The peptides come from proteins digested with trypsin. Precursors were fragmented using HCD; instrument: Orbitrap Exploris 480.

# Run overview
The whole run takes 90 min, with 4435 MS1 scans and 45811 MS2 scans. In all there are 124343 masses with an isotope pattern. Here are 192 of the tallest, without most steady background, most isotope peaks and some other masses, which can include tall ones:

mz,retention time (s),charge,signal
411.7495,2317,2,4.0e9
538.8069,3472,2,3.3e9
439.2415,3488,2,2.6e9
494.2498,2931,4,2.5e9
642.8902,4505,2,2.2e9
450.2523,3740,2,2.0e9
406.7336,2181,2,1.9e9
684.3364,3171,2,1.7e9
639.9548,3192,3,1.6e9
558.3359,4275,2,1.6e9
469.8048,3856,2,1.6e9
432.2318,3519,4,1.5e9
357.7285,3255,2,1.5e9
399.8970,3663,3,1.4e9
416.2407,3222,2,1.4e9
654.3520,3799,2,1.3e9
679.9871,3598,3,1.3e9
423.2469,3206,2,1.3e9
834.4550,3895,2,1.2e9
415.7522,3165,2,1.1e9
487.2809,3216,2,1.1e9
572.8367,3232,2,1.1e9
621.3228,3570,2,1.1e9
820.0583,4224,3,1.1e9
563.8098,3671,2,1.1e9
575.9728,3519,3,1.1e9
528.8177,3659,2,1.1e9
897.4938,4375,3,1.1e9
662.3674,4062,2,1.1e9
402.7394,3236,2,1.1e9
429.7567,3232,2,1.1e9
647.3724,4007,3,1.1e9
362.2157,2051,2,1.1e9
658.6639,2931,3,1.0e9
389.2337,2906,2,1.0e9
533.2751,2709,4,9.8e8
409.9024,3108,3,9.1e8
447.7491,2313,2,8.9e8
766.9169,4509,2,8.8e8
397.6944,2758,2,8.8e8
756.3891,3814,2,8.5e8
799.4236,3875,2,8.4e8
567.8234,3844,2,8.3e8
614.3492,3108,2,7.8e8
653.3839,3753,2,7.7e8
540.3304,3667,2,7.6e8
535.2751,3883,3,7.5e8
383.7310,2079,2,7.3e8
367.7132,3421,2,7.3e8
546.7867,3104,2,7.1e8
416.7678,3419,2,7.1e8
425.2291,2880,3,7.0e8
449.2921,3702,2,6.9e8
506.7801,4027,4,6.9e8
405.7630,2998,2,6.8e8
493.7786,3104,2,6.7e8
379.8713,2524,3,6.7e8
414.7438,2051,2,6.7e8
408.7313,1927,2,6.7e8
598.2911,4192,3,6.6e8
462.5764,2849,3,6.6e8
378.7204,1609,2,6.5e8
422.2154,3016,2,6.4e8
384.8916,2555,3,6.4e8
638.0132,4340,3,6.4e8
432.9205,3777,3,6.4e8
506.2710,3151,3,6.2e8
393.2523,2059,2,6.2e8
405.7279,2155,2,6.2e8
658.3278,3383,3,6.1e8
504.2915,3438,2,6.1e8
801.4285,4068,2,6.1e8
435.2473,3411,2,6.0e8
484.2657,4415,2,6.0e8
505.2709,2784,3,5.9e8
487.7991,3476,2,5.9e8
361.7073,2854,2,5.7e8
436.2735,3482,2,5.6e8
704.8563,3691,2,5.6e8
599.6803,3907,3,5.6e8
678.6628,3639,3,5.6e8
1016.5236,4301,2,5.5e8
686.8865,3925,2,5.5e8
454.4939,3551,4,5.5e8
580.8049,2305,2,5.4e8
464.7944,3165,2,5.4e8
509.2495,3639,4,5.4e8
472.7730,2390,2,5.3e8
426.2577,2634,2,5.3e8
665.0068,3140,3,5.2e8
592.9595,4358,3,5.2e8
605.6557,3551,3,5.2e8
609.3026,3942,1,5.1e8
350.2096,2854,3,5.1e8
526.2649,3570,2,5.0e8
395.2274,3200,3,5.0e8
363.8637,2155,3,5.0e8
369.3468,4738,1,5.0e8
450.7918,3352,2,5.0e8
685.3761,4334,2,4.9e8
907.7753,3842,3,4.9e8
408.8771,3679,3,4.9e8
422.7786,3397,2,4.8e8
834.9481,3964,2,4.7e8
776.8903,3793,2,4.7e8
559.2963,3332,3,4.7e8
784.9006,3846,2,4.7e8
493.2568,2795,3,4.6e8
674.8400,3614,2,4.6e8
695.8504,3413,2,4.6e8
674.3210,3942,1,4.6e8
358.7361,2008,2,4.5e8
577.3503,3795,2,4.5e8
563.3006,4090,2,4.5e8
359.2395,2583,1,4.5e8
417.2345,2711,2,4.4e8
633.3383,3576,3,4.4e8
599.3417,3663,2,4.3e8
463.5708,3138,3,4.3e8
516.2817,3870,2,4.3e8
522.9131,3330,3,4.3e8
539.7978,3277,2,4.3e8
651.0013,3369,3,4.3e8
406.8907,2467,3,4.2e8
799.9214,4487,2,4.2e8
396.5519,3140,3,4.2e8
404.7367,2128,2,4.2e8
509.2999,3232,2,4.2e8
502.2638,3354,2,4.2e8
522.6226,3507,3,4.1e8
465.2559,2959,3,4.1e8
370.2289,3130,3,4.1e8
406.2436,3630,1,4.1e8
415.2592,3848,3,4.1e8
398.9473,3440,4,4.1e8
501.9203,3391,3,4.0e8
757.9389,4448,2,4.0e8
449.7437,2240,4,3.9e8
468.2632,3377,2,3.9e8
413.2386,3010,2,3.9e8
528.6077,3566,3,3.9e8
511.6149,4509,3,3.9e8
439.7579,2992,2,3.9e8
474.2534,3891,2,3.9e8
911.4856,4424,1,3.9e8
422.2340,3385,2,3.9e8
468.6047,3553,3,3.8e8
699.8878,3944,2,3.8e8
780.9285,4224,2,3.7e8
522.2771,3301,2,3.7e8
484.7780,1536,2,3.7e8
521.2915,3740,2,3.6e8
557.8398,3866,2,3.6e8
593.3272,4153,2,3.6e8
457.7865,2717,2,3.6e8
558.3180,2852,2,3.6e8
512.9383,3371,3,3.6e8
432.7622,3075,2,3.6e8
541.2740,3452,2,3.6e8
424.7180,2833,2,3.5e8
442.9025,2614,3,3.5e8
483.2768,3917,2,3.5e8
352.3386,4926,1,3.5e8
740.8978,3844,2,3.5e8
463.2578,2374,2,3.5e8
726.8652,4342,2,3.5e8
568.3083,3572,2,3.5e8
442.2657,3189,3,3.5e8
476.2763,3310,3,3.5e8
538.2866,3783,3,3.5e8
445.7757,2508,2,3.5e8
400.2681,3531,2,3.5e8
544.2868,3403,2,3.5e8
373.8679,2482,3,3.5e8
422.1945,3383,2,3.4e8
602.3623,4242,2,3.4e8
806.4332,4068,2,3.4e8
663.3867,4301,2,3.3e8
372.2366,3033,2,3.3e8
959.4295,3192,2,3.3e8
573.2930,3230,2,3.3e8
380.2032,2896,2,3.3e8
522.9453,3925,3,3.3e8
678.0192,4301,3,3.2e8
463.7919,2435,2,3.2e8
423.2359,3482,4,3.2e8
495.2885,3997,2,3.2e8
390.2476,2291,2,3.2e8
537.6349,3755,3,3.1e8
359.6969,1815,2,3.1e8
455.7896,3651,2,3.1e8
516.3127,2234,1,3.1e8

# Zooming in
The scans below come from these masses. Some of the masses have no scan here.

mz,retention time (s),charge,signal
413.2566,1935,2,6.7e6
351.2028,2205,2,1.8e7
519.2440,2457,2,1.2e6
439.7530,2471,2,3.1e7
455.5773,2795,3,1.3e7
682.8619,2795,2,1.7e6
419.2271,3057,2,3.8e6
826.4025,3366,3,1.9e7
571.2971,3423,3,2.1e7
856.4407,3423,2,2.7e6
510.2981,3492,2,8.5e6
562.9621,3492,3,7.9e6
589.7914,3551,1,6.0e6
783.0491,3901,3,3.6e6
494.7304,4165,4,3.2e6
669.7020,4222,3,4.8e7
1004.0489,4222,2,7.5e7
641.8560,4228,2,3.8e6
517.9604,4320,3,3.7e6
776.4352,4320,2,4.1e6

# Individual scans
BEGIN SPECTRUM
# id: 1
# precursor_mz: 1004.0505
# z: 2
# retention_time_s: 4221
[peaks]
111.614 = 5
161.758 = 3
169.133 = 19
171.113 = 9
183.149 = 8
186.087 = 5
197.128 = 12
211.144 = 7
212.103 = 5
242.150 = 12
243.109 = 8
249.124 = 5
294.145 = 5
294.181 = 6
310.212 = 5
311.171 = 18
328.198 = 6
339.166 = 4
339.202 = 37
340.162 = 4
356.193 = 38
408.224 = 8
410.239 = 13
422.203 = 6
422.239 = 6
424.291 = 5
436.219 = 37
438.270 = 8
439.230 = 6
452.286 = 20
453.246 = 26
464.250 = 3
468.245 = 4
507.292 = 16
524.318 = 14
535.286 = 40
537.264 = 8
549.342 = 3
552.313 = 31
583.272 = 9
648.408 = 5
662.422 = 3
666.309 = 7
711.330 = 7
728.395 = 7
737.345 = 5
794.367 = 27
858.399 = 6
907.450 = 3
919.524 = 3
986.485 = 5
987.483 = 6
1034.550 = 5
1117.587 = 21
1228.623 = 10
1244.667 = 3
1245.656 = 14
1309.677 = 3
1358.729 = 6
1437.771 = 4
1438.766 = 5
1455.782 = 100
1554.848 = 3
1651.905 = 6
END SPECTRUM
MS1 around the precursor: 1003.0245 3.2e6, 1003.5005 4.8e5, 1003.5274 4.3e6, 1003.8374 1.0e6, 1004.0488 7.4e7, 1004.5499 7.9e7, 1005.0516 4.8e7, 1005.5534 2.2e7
Peptide call: LGANPVPIQIPIGAEDQFK
Probability: 99%
Could also be: none
Peak assignments: 294.181 [y2] | 422.239 [y3] | 537.264 [y4] | 666.309 [y5] | 737.345 [y6] | 794.367 [y7] | 907.450 [y8] | 1117.587 [y10] | 1245.656 [y11] | 1358.729 [y12] | 1455.782 [y13] | 728.395 [y13++] | 1554.848 [y14] | 1651.905 [y15] | 171.113 [b2] | 242.150 [b3] | 356.193 [b4] | 453.246 [b5] | 552.313 [b6] | 986.485 [y9-H2O] | 987.483 [y9-NH3] | 1228.623 [y11-NH3] | 1437.771 [y13-H2O] | 1438.766 [y13-NH3] | 339.166 [b4-NH3] | 436.219 [b5-NH3] | 535.286 [b6-NH3] | 328.198 [a4] | 524.318 [a6] | 169.133 [internal-PV-CO] | 183.149 [internal-PI-CO] | 186.087 [internal-AN] | 197.128 [internal-PV] | 211.144 [internal-PI] | 212.103 [internal-NP] | 243.109 [internal-GAN] | 310.212 [internal-VPI] | 311.171 [internal-NPV] | 339.202 [internal-PIQ] | 340.162 [internal-GANP] | 408.224 [internal-NPVP] | 438.270 [internal-VPIQ] | 452.286 [internal-PIQI] | 468.245 [internal-PIGAE] | 549.342 [internal-PIQIP] | 583.272 [internal-PIGAED] | 648.408 [internal-PVPIQI] | 662.422 [internal-PIQIPI]

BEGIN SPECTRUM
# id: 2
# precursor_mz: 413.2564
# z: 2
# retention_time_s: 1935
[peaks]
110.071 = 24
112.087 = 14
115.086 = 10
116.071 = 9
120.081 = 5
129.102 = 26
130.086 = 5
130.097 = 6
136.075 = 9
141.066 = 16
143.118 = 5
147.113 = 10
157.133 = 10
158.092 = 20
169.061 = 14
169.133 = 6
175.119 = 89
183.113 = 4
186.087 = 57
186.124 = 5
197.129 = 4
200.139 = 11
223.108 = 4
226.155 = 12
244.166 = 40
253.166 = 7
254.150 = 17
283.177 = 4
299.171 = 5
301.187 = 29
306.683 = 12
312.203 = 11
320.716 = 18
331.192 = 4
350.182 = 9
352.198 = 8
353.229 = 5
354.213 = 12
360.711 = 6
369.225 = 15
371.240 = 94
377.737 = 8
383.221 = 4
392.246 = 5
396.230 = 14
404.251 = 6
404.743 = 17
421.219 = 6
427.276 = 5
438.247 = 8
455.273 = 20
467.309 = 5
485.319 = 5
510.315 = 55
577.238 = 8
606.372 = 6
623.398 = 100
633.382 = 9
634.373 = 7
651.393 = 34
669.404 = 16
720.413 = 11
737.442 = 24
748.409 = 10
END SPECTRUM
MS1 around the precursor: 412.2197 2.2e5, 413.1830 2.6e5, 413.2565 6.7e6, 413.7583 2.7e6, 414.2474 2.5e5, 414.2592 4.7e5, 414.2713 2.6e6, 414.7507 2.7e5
Peptide call: ANIRPVR
Probability: 98%
Could also be: none
Peak assignments: 175.119 [y1] | 371.240 [y3] | 320.716 [y5++] | 377.737 [y6++] | 186.087 [b2] | 299.171 [b3] | 455.273 [b4] | 651.393 [b6] | 353.229 [y3-H2O] | 354.213 [y3-NH3] | 510.315 [y4-NH3] | 623.398 [y5-NH3] | 312.203 [y5-NH3++] | 737.442 [y6-NH3] | 369.225 [y6-NH3++] | 169.061 [b2-NH3] | 438.247 [b4-NH3] | 633.382 [b6-H2O] | 634.373 [b6-NH3] | 158.092 [a2] | 427.276 [a4] | 404.251 [prec-H2O++] | 404.743 [prec-NH3++] | 169.133 [internal-PV-CO] | 197.129 [internal-PV] | 112.087 [immonium R-NH3]

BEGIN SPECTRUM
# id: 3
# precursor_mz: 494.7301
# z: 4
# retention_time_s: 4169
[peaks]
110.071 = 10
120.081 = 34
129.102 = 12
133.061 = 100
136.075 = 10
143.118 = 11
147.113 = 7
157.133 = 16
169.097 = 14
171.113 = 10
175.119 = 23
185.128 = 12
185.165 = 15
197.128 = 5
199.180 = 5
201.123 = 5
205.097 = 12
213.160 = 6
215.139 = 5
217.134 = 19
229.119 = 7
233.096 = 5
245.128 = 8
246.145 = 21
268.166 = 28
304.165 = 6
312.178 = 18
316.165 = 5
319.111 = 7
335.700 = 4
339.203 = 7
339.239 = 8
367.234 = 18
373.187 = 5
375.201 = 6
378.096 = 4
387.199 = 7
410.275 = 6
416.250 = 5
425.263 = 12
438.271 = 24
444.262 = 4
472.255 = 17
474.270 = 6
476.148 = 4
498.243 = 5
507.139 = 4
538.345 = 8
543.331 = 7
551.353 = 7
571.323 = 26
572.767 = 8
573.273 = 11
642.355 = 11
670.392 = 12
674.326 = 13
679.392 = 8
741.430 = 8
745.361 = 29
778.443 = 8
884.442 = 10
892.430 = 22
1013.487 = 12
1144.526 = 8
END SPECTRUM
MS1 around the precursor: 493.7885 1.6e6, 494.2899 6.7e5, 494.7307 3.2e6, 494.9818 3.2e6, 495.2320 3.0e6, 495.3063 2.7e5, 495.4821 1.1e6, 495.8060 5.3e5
Peptide call: unidentified

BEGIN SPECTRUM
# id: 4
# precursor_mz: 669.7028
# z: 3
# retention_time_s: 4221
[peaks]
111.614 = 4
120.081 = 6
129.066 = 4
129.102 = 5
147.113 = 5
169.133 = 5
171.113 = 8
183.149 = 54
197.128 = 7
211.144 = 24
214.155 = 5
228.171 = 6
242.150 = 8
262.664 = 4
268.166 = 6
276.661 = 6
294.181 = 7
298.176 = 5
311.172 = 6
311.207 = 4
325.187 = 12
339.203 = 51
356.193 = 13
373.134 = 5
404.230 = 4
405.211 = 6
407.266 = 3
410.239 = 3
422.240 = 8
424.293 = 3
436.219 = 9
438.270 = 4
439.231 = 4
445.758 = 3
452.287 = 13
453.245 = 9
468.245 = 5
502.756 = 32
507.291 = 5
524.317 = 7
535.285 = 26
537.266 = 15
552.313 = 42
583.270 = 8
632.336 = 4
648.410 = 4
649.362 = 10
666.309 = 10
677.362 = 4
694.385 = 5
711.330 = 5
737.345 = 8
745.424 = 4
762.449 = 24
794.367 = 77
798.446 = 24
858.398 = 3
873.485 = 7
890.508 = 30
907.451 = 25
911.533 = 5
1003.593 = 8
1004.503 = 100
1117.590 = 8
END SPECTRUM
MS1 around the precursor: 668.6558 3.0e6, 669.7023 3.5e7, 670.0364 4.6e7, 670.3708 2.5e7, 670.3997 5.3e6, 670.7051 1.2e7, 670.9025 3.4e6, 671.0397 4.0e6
Same neutral mass as scan 1, at another charge and at about the same time. The peaks in common include that scan's y2, y3, y4, y5, y6, y7, y8 and y10.
Peptide call: LGANPVPIQIPIGAEDQFK
Probability: 99%
Could also be: none
Peak assignments: 147.113 [y1] | 294.181 [y2] | 422.240 [y3] | 537.266 [y4] | 666.309 [y5] | 737.345 [y6] | 794.367 [y7] | 907.451 [y8] | 1004.503 [y9] | 502.756 [y9++] | 1117.590 [y10] | 171.113 [b2] | 242.150 [b3] | 356.193 [b4] | 453.245 [b5] | 552.313 [b6] | 649.362 [b7] | 762.449 [b8] | 890.508 [b9] | 1003.593 [b10] | 129.102 [y1-H2O] | 404.230 [y3-H2O] | 405.211 [y3-NH3] | 436.219 [b5-NH3] | 535.285 [b6-NH3] | 632.336 [b7-NH3] | 745.424 [b8-NH3] | 873.485 [b9-NH3] | 214.155 [a3] | 524.317 [a6] | 129.066 [internal-GA] | 169.133 [internal-PV-CO] | 183.149 [internal-PI-CO] | 197.128 [internal-PV] | 211.144 [internal-PI] | 268.166 [internal-PIG] | 311.172 [internal-NPV] | 339.203 [internal-PIQ] | 373.134 [internal-EDQ] | 407.266 [internal-PVPI] | 438.270 [internal-VPIQ] | 452.287 [internal-PIQI] | 468.245 [internal-PIGAE] | 583.270 [internal-PIGAED] | 648.410 [internal-PVPIQI] | 120.081 [immonium F]

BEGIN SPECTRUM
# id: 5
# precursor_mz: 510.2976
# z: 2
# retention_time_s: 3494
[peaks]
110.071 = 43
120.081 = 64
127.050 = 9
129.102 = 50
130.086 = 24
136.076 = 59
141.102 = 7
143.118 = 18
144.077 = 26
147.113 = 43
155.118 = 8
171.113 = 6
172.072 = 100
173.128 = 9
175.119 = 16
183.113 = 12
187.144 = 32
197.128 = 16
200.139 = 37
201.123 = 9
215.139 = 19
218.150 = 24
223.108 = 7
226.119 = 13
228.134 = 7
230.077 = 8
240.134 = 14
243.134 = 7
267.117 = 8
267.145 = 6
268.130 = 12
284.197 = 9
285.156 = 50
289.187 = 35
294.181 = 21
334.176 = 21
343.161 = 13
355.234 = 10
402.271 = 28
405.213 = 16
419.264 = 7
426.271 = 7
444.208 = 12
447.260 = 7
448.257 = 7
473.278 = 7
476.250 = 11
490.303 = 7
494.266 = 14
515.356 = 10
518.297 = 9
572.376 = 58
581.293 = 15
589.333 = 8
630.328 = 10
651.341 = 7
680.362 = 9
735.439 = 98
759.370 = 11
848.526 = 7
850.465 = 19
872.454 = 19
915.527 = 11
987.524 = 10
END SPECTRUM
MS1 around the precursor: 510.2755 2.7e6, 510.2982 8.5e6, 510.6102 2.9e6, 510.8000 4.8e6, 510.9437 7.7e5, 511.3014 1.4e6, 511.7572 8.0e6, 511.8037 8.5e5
Peptide call: NGIYGIIAAK
Probability: 99%
Could also be: none
Peak assignments: 147.113 [y1] | 218.150 [y2] | 289.187 [y3] | 402.271 [y4] | 515.356 [y5] | 572.376 [y6] | 735.439 [y7] | 848.526 [y8] | 172.072 [b2] | 285.156 [b3] | 129.102 [y1-H2O] | 130.086 [y1-NH3] | 200.139 [y2-H2O] | 201.123 [y2-NH3] | 267.145 [b3-H2O] | 268.130 [b3-NH3] | 144.077 [a2] | 143.118 [internal-GI-CO] | 171.113 [internal-GI] | 284.197 [internal-GII] | 334.176 [internal-GIY] | 355.234 [internal-GIIA] | 447.260 [internal-IYGI] | 136.076 [immonium Y]

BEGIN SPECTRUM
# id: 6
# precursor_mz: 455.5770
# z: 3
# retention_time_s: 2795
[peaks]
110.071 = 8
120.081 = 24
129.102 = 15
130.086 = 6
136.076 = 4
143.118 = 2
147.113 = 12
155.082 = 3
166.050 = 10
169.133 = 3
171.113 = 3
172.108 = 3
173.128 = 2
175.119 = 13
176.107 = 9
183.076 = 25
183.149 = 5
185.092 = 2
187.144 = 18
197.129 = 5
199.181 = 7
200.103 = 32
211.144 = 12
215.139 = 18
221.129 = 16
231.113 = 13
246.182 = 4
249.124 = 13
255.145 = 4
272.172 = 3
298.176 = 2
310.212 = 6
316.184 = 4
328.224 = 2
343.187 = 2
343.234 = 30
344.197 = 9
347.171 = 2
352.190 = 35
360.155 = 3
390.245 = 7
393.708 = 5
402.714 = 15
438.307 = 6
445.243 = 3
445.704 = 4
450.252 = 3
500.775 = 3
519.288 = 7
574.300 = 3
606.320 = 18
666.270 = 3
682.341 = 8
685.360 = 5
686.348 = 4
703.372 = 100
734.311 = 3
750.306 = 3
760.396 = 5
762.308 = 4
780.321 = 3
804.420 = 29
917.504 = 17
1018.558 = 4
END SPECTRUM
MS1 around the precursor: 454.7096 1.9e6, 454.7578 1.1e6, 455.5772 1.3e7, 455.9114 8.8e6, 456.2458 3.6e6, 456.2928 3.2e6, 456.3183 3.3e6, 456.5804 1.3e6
Peptide call: AQFTLTPSESKR
Probability: 99%
Could also be: none
Peak assignments: 175.119 [y1] | 390.245 [y3] | 519.288 [y4] | 606.320 [y5] | 703.372 [y6] | 352.190 [y6++] | 804.420 [y7] | 402.714 [y7++] | 917.504 [y8] | 1018.558 [y9] | 200.103 [b2] | 347.171 [b3] | 685.360 [y6-H2O] | 686.348 [y6-NH3] | 343.187 [y6-H2O++] | 393.708 [y7-H2O++] | 450.252 [y8-H2O++] | 500.775 [y9-H2O++] | 183.076 [b2-NH3] | 172.108 [a2] | 185.092 [internal-PS] | 187.144 [internal-TL-CO] | 197.129 [internal-TL-H2O] | 215.139 [internal-TL] | 221.129 [internal-FT-CO] | 231.113 [internal-FT-H2O] | 249.124 [internal-FT] | 298.176 [internal-TLT-H2O] | 316.184 [internal-TLT] | 120.081 [immonium F]

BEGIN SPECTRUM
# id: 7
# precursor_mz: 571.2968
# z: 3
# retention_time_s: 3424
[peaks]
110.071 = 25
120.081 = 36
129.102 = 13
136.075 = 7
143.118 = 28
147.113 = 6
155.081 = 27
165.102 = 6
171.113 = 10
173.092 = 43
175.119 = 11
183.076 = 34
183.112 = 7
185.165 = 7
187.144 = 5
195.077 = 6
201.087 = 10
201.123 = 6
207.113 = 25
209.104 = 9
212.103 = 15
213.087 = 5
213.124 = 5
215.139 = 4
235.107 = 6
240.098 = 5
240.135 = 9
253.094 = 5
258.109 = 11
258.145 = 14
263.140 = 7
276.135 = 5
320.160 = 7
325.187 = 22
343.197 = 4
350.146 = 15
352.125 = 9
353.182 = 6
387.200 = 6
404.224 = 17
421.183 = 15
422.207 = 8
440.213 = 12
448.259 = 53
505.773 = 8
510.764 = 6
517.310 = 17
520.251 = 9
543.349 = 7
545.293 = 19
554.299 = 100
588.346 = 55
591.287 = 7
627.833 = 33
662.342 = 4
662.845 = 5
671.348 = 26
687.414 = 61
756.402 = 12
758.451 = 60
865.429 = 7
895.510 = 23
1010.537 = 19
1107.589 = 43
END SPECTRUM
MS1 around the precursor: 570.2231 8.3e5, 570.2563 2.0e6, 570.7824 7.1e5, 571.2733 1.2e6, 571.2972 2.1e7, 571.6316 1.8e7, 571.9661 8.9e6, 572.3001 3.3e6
Peptide call: EAGLSFPDHAVAITQR
Probability: 99%
Could also be: none
Peak assignments: 175.119 [y1] | 404.224 [y3] | 517.310 [y4] | 588.346 [y5] | 687.414 [y6] | 758.451 [y7] | 895.510 [y8] | 448.259 [y8++] | 1010.537 [y9] | 505.773 [y9++] | 1107.589 [y10] | 554.299 [y10++] | 627.833 [y11++] | 671.348 [y12++] | 756.402 [y14++] | 201.087 [b2] | 258.109 [b3] | 387.200 [y3-NH3] | 545.293 [y10-H2O++] | 662.342 [y12-H2O++] | 183.076 [b2-H2O] | 240.098 [b3-H2O] | 353.182 [b4-H2O] | 440.213 [b5-H2O] | 173.092 [a2] | 143.118 [internal-GL-CO] | 171.113 [internal-GL] | 183.112 [internal-LS-H2O] | 187.144 [internal-IT-CO] | 201.123 [internal-LS] | 207.113 [internal-SF-CO] | 209.104 [internal-HA] | 213.087 [internal-PD] | 215.139 [internal-IT] | 235.107 [internal-SF] | 240.135 [internal-GLS-H2O] | 253.094 [internal-DH] | 258.145 [internal-GLS] | 325.187 [internal-ITQ-H2O] | 343.197 [internal-ITQ] | 350.146 [internal-PDH] | 421.183 [internal-PDHA] | 520.251 [internal-PDHAV] | 591.287 [internal-PDHAVA] | 110.071 [immonium H] | 120.081 [immonium F] | 662.845 [y12-H2O++ 13C]

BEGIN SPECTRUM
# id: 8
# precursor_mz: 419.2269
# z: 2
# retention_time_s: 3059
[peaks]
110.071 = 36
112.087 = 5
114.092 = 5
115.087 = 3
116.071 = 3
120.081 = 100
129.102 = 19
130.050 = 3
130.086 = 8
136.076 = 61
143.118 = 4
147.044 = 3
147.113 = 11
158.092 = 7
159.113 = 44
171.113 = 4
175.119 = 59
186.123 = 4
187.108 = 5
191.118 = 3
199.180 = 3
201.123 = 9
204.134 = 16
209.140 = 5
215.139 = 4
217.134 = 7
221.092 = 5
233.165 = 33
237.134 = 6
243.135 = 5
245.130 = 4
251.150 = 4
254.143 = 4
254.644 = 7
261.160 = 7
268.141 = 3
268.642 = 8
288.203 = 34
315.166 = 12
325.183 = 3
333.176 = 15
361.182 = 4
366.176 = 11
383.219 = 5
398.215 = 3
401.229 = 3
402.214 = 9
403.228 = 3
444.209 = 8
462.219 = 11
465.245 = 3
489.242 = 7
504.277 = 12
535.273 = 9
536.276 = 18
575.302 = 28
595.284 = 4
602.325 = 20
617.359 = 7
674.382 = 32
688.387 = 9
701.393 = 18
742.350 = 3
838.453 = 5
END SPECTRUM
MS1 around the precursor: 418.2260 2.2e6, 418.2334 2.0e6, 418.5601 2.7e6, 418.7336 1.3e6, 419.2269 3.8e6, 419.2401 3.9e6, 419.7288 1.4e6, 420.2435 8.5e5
Peptide call: YGITDIR
Probability: 99%
Could also be: none
Peak assignments: 175.119 [y1] | 288.203 [y2] | 403.228 [y3] | 504.277 [y4] | 617.359 [y5] | 674.382 [y6] | 221.092 [b2] | 158.092 [y1-NH3] | 112.087 [immonium R-NH3] | 136.076 [immonium Y]

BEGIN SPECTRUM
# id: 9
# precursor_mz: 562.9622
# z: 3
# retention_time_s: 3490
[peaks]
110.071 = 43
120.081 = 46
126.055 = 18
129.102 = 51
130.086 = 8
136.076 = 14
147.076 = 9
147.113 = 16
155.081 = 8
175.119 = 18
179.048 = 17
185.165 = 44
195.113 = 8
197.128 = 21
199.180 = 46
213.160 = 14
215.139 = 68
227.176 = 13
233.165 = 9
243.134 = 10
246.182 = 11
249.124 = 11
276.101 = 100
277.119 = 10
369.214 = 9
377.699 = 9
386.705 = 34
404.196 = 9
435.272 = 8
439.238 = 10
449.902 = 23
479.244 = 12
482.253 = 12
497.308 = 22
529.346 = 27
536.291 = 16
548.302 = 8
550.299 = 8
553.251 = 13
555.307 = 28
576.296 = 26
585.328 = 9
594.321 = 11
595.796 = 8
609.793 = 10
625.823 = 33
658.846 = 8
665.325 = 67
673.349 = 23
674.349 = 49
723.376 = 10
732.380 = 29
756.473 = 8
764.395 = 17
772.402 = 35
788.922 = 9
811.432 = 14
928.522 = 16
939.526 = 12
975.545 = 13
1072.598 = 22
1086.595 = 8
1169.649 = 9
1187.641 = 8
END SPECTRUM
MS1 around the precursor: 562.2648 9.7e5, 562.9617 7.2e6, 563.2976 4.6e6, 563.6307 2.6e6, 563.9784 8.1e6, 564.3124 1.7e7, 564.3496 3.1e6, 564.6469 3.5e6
Peptide call: ELPPPMLHPGTLKPC[Carbamidomethyl]
Probability: 99%
Could also be: none
Peak assignments: 179.048 [y1] | 276.101 [y2] | 404.196 [y3] | 772.402 [y7] | 386.705 [y7++] | 625.823 [y11++] | 674.349 [y12++] | 449.902 [y12+++] | 482.253 [y13+++] | 243.134 [b2] | 377.699 [y7-H2O++] | 215.139 [a2] | 369.214 [internal-PGTL] | 439.238 [internal-PPML] | 479.244 [internal-PMLH] | 497.308 [internal-PGTLK] | 536.291 [internal-PPPML] | 576.296 [internal-PPMLH] | 673.349 [internal-PPPMLH] | 110.071 [immonium H]

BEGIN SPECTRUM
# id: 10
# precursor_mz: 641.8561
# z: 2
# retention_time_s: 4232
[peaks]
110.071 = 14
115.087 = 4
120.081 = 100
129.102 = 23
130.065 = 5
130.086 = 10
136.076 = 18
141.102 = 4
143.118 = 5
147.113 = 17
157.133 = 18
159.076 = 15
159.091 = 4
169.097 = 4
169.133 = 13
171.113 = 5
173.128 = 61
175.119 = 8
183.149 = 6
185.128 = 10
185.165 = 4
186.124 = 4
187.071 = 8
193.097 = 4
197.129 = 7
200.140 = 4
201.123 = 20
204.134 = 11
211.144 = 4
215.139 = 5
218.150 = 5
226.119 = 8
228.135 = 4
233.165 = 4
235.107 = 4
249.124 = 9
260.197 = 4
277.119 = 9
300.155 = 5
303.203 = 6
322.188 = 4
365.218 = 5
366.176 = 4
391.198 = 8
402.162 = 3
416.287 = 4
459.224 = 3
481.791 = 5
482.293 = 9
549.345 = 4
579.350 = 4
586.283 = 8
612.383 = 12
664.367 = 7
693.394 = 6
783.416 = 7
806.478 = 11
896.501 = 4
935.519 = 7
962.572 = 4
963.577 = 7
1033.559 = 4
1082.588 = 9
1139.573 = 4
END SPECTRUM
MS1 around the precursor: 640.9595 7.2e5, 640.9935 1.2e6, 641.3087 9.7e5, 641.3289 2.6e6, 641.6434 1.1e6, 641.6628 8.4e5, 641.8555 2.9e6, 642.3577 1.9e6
Peptide call: SIFELNYLVGK
Probability: 99%
Could also be: none
Peak assignments: 147.113 [y1] | 204.134 [y2] | 303.203 [y3] | 416.287 [y4] | 579.350 [y5] | 693.394 [y6] | 806.478 [y7] | 935.519 [y8] | 1082.588 [y9] | 201.123 [b2] | 129.102 [y1-H2O] | 130.086 [y1-NH3] | 186.124 [y2-H2O] | 459.224 [b4-H2O] | 173.128 [a2] | 200.140 [internal-LN-CO] | 228.135 [internal-LN] | 249.124 [internal-FE-CO] | 277.119 [internal-FE] | 391.198 [internal-LNY] | 120.081 [immonium F] | 136.076 [immonium Y]

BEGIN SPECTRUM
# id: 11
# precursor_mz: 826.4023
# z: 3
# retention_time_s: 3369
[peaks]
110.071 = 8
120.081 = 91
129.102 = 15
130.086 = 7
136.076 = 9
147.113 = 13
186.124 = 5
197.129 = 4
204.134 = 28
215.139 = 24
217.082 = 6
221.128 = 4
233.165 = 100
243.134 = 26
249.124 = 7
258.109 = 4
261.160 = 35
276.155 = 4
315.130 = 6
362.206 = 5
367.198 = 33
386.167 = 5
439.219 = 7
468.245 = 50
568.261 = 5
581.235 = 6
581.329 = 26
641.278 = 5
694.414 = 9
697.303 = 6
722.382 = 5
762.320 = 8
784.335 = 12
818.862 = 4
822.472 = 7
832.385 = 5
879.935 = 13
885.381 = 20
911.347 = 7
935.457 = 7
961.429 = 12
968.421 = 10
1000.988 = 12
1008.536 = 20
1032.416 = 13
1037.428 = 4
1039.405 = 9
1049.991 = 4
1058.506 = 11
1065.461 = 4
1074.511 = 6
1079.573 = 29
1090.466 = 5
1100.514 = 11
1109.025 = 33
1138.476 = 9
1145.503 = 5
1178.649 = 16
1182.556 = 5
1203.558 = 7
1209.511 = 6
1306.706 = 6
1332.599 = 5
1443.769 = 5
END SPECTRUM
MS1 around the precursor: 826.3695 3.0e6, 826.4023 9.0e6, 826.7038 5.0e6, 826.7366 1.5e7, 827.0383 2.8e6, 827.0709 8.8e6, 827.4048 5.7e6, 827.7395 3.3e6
Peptide call: LFTDNQGEEHQVAGEQIITYGK
Probability: 99%
Could also be: none
Peak assignments: 147.113 [y1] | 204.134 [y2] | 367.198 [y3] | 468.245 [y4] | 581.329 [y5] | 694.414 [y6] | 822.472 [y7] | 1008.536 [y9] | 1079.573 [y10] | 1178.649 [y11] | 1306.706 [y12] | 1443.769 [y13] | 722.382 [y13++] | 879.935 [y16++] | 1000.988 [y18++] | 1058.506 [y19++] | 1109.025 [y20++] | 1182.556 [y21++] | 261.160 [b2] | 362.206 [b3] | 129.102 [y1-H2O] | 130.086 [y1-NH3] | 186.124 [y2-H2O] | 935.457 [y17-NH3++] | 1049.991 [y19-NH3++] | 1100.514 [y20-NH3++] | 641.278 [b11-H2O++] | 233.165 [a2] | 197.129 [internal-IT-H2O] | 215.139 [internal-IT] | 217.082 [internal-TD] | 221.128 [internal-FT-CO] | 249.124 [internal-FT] | 258.109 [internal-EQ] | 315.130 [internal-QGE] | 386.167 [internal-AGEQ] | 110.071 [immonium H] | 120.081 [immonium F] | 136.076 [immonium Y]

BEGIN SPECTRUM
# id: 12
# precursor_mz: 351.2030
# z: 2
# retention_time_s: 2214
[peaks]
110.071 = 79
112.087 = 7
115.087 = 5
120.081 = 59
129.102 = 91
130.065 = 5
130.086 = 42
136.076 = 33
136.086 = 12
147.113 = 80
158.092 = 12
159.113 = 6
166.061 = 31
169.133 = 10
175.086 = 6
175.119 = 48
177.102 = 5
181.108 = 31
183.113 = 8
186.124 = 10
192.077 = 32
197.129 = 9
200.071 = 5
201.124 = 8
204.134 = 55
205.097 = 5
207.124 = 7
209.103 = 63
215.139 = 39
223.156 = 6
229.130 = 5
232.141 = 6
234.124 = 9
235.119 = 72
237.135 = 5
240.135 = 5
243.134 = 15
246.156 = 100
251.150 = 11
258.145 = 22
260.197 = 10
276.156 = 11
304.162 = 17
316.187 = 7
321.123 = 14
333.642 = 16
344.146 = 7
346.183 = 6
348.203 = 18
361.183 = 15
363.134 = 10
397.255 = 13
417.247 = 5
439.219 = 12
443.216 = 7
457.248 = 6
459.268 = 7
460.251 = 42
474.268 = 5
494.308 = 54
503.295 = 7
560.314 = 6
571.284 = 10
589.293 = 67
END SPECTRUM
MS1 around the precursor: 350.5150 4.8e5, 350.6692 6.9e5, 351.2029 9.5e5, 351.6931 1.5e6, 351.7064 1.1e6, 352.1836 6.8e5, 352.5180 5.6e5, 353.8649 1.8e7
Peptide call: unassigned

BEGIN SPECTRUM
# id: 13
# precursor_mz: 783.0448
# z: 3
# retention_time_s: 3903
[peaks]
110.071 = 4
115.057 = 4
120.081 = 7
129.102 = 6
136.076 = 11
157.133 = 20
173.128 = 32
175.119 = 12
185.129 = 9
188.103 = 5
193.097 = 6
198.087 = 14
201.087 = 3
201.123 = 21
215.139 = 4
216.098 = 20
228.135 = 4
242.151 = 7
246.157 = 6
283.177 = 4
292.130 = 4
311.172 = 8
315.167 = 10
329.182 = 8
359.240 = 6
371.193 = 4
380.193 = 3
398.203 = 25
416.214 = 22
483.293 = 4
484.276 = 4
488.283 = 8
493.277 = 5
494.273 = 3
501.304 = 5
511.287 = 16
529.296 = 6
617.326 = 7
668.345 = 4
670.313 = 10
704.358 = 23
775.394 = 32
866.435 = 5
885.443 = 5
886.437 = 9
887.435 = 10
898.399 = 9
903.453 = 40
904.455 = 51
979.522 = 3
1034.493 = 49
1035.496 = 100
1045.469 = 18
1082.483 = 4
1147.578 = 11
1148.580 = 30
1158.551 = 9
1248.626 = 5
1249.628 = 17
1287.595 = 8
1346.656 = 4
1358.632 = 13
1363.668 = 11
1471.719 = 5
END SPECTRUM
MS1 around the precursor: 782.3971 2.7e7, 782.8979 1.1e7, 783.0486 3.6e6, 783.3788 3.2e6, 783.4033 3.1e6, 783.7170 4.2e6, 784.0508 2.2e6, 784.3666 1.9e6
Peptide call: ALGYATNGQIAELFDDNEHIR
Probability: 90%
Could also be: none
Peak assignments: 175.119 [y1] | 668.345 [y5] | 898.399 [y7] | 1045.469 [y8] | 1158.551 [y9] | 1287.595 [y10] | 1358.632 [y11] | 1471.719 [y12] | 185.129 [b2] | 242.151 [b3] | 157.133 [a2] | 110.071 [immonium H] | 120.081 [immonium F] | 136.076 [immonium Y]

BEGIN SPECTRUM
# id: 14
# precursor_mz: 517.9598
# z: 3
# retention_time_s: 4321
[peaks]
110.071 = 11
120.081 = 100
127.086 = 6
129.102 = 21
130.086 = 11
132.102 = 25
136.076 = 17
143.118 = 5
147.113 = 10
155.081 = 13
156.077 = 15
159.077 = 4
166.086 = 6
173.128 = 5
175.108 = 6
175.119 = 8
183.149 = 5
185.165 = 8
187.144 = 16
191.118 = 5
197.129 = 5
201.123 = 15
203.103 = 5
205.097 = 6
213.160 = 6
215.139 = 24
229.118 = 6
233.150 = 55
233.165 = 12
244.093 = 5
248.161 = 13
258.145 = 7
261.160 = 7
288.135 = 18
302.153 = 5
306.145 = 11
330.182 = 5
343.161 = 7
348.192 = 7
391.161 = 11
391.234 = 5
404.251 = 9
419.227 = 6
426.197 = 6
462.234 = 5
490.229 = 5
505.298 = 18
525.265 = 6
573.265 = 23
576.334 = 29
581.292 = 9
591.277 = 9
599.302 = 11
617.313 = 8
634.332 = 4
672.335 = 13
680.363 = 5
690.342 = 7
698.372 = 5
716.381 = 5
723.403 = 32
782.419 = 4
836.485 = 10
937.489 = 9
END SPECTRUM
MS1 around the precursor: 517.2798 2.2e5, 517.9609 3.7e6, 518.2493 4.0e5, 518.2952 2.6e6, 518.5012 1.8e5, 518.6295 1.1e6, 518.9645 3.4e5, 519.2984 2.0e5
Peptide call: TTLTEAVLFATGVTK
Probability: 99%
Could also be: none
Peak assignments: 147.113 [y1] | 248.161 [y2] | 404.251 [y4] | 505.298 [y5] | 576.334 [y6] | 723.403 [y7] | 836.485 [y8] | 203.103 [b2] | 617.313 [b6] | 716.381 [b7] | 129.102 [y1-H2O] | 130.086 [y1-NH3] | 599.302 [b6-H2O] | 698.372 [b7-H2O] | 175.108 [a2] | 258.145 [internal-TGV] | 120.081 [immonium F]

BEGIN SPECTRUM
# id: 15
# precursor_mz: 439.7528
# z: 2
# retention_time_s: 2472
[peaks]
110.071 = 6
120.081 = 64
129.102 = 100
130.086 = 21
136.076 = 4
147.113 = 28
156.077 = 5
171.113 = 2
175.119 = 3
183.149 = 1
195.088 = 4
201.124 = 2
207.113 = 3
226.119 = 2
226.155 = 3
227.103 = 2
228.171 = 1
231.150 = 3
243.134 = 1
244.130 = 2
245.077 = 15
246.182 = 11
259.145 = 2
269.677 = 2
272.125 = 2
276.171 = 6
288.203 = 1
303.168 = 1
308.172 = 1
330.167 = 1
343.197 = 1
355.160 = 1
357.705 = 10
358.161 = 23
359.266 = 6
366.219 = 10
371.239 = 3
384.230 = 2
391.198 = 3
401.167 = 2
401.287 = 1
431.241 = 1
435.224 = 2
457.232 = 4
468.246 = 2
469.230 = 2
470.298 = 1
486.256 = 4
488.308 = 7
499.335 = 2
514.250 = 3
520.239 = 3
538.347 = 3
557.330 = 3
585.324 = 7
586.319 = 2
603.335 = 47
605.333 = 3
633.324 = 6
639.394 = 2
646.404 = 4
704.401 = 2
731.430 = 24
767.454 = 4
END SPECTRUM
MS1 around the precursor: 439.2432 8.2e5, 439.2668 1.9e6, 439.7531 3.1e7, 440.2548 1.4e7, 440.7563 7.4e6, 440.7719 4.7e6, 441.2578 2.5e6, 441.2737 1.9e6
Peptide call: FKDELVK
Probability: 99%
Could also be: none
Peak assignments: 147.113 [y1] | 246.182 [y2] | 359.266 [y3] | 488.308 [y4] | 603.335 [y5] | 731.430 [y6] | 366.219 [y6++] | 276.171 [b2] | 391.198 [b3] | 520.239 [b4] | 633.324 [b5] | 129.102 [y1-H2O] | 130.086 [y1-NH3] | 228.171 [y2-H2O] | 470.298 [y4-H2O] | 585.324 [y5-H2O] | 357.705 [y6-NH3++] | 259.145 [b2-NH3] | 605.333 [a5] | 431.241 [prec-NH3++] | 243.134 [internal-EL] | 244.130 [internal-KD] | 245.077 [internal-DE] | 358.161 [internal-DEL] | 457.232 [internal-DELV] | 486.256 [internal-KDEL] | 120.081 [immonium F]

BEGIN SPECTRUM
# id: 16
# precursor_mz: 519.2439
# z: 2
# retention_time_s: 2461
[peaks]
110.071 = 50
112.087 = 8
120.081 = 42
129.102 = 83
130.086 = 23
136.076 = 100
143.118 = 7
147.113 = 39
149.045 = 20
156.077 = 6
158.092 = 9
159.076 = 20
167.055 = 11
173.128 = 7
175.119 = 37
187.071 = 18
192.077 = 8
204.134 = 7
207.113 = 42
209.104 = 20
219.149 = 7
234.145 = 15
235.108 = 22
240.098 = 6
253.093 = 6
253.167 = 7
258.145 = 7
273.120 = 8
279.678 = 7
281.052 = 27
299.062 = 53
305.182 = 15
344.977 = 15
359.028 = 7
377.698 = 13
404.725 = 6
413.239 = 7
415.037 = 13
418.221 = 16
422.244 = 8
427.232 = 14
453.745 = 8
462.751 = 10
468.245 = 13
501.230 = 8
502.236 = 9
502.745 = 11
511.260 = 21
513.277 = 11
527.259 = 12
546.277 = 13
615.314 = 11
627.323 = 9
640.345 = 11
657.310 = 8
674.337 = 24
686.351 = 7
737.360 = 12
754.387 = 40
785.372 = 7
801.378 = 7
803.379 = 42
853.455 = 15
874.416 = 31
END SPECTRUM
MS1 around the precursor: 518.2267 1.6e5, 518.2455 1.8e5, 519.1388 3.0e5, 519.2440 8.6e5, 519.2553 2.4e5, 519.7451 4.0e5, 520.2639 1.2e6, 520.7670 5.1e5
Peptide call: YAEQQGWR
Probability: 99%
Could also be: none
Peak assignments: 175.119 [y1] | 418.221 [y3] | 546.277 [y4] | 674.337 [y5] | 803.379 [y6] | 874.416 [y7] | 235.108 [b2] | 158.092 [y1-NH3] | 657.310 [y5-NH3] | 785.372 [y6-H2O] | 207.113 [a2] | 112.087 [immonium R-NH3] | 136.076 [immonium Y]

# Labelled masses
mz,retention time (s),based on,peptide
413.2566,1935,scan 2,ANIRPVR
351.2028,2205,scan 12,unknown
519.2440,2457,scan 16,YAEQQGWR
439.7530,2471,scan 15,FKDELVK
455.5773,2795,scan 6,AQFTLTPSESKR
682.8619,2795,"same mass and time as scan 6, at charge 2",AQFTLTPSESKR
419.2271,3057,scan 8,YGITDIR
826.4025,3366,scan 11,LFTDNQGEEHQVAGEQIITYGK
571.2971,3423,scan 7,EAGLSFPDHAVAITQR
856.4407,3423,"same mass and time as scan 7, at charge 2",EAGLSFPDHAVAITQR
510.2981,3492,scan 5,NGIYGIIAAK
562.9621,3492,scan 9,ELPPPMLHPGTLKPC[Carbamidomethyl]
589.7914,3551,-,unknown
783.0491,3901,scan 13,ALGYATNGQIAELFDDNEHIR
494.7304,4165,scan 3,unknown
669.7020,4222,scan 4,LGANPVPIQIPIGAEDQFK
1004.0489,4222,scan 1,LGANPVPIQIPIGAEDQFK
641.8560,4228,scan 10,SIFELNYLVGK
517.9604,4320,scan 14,TTLTEAVLFATGVTK
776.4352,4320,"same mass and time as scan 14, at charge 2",TTLTEAVLFATGVTK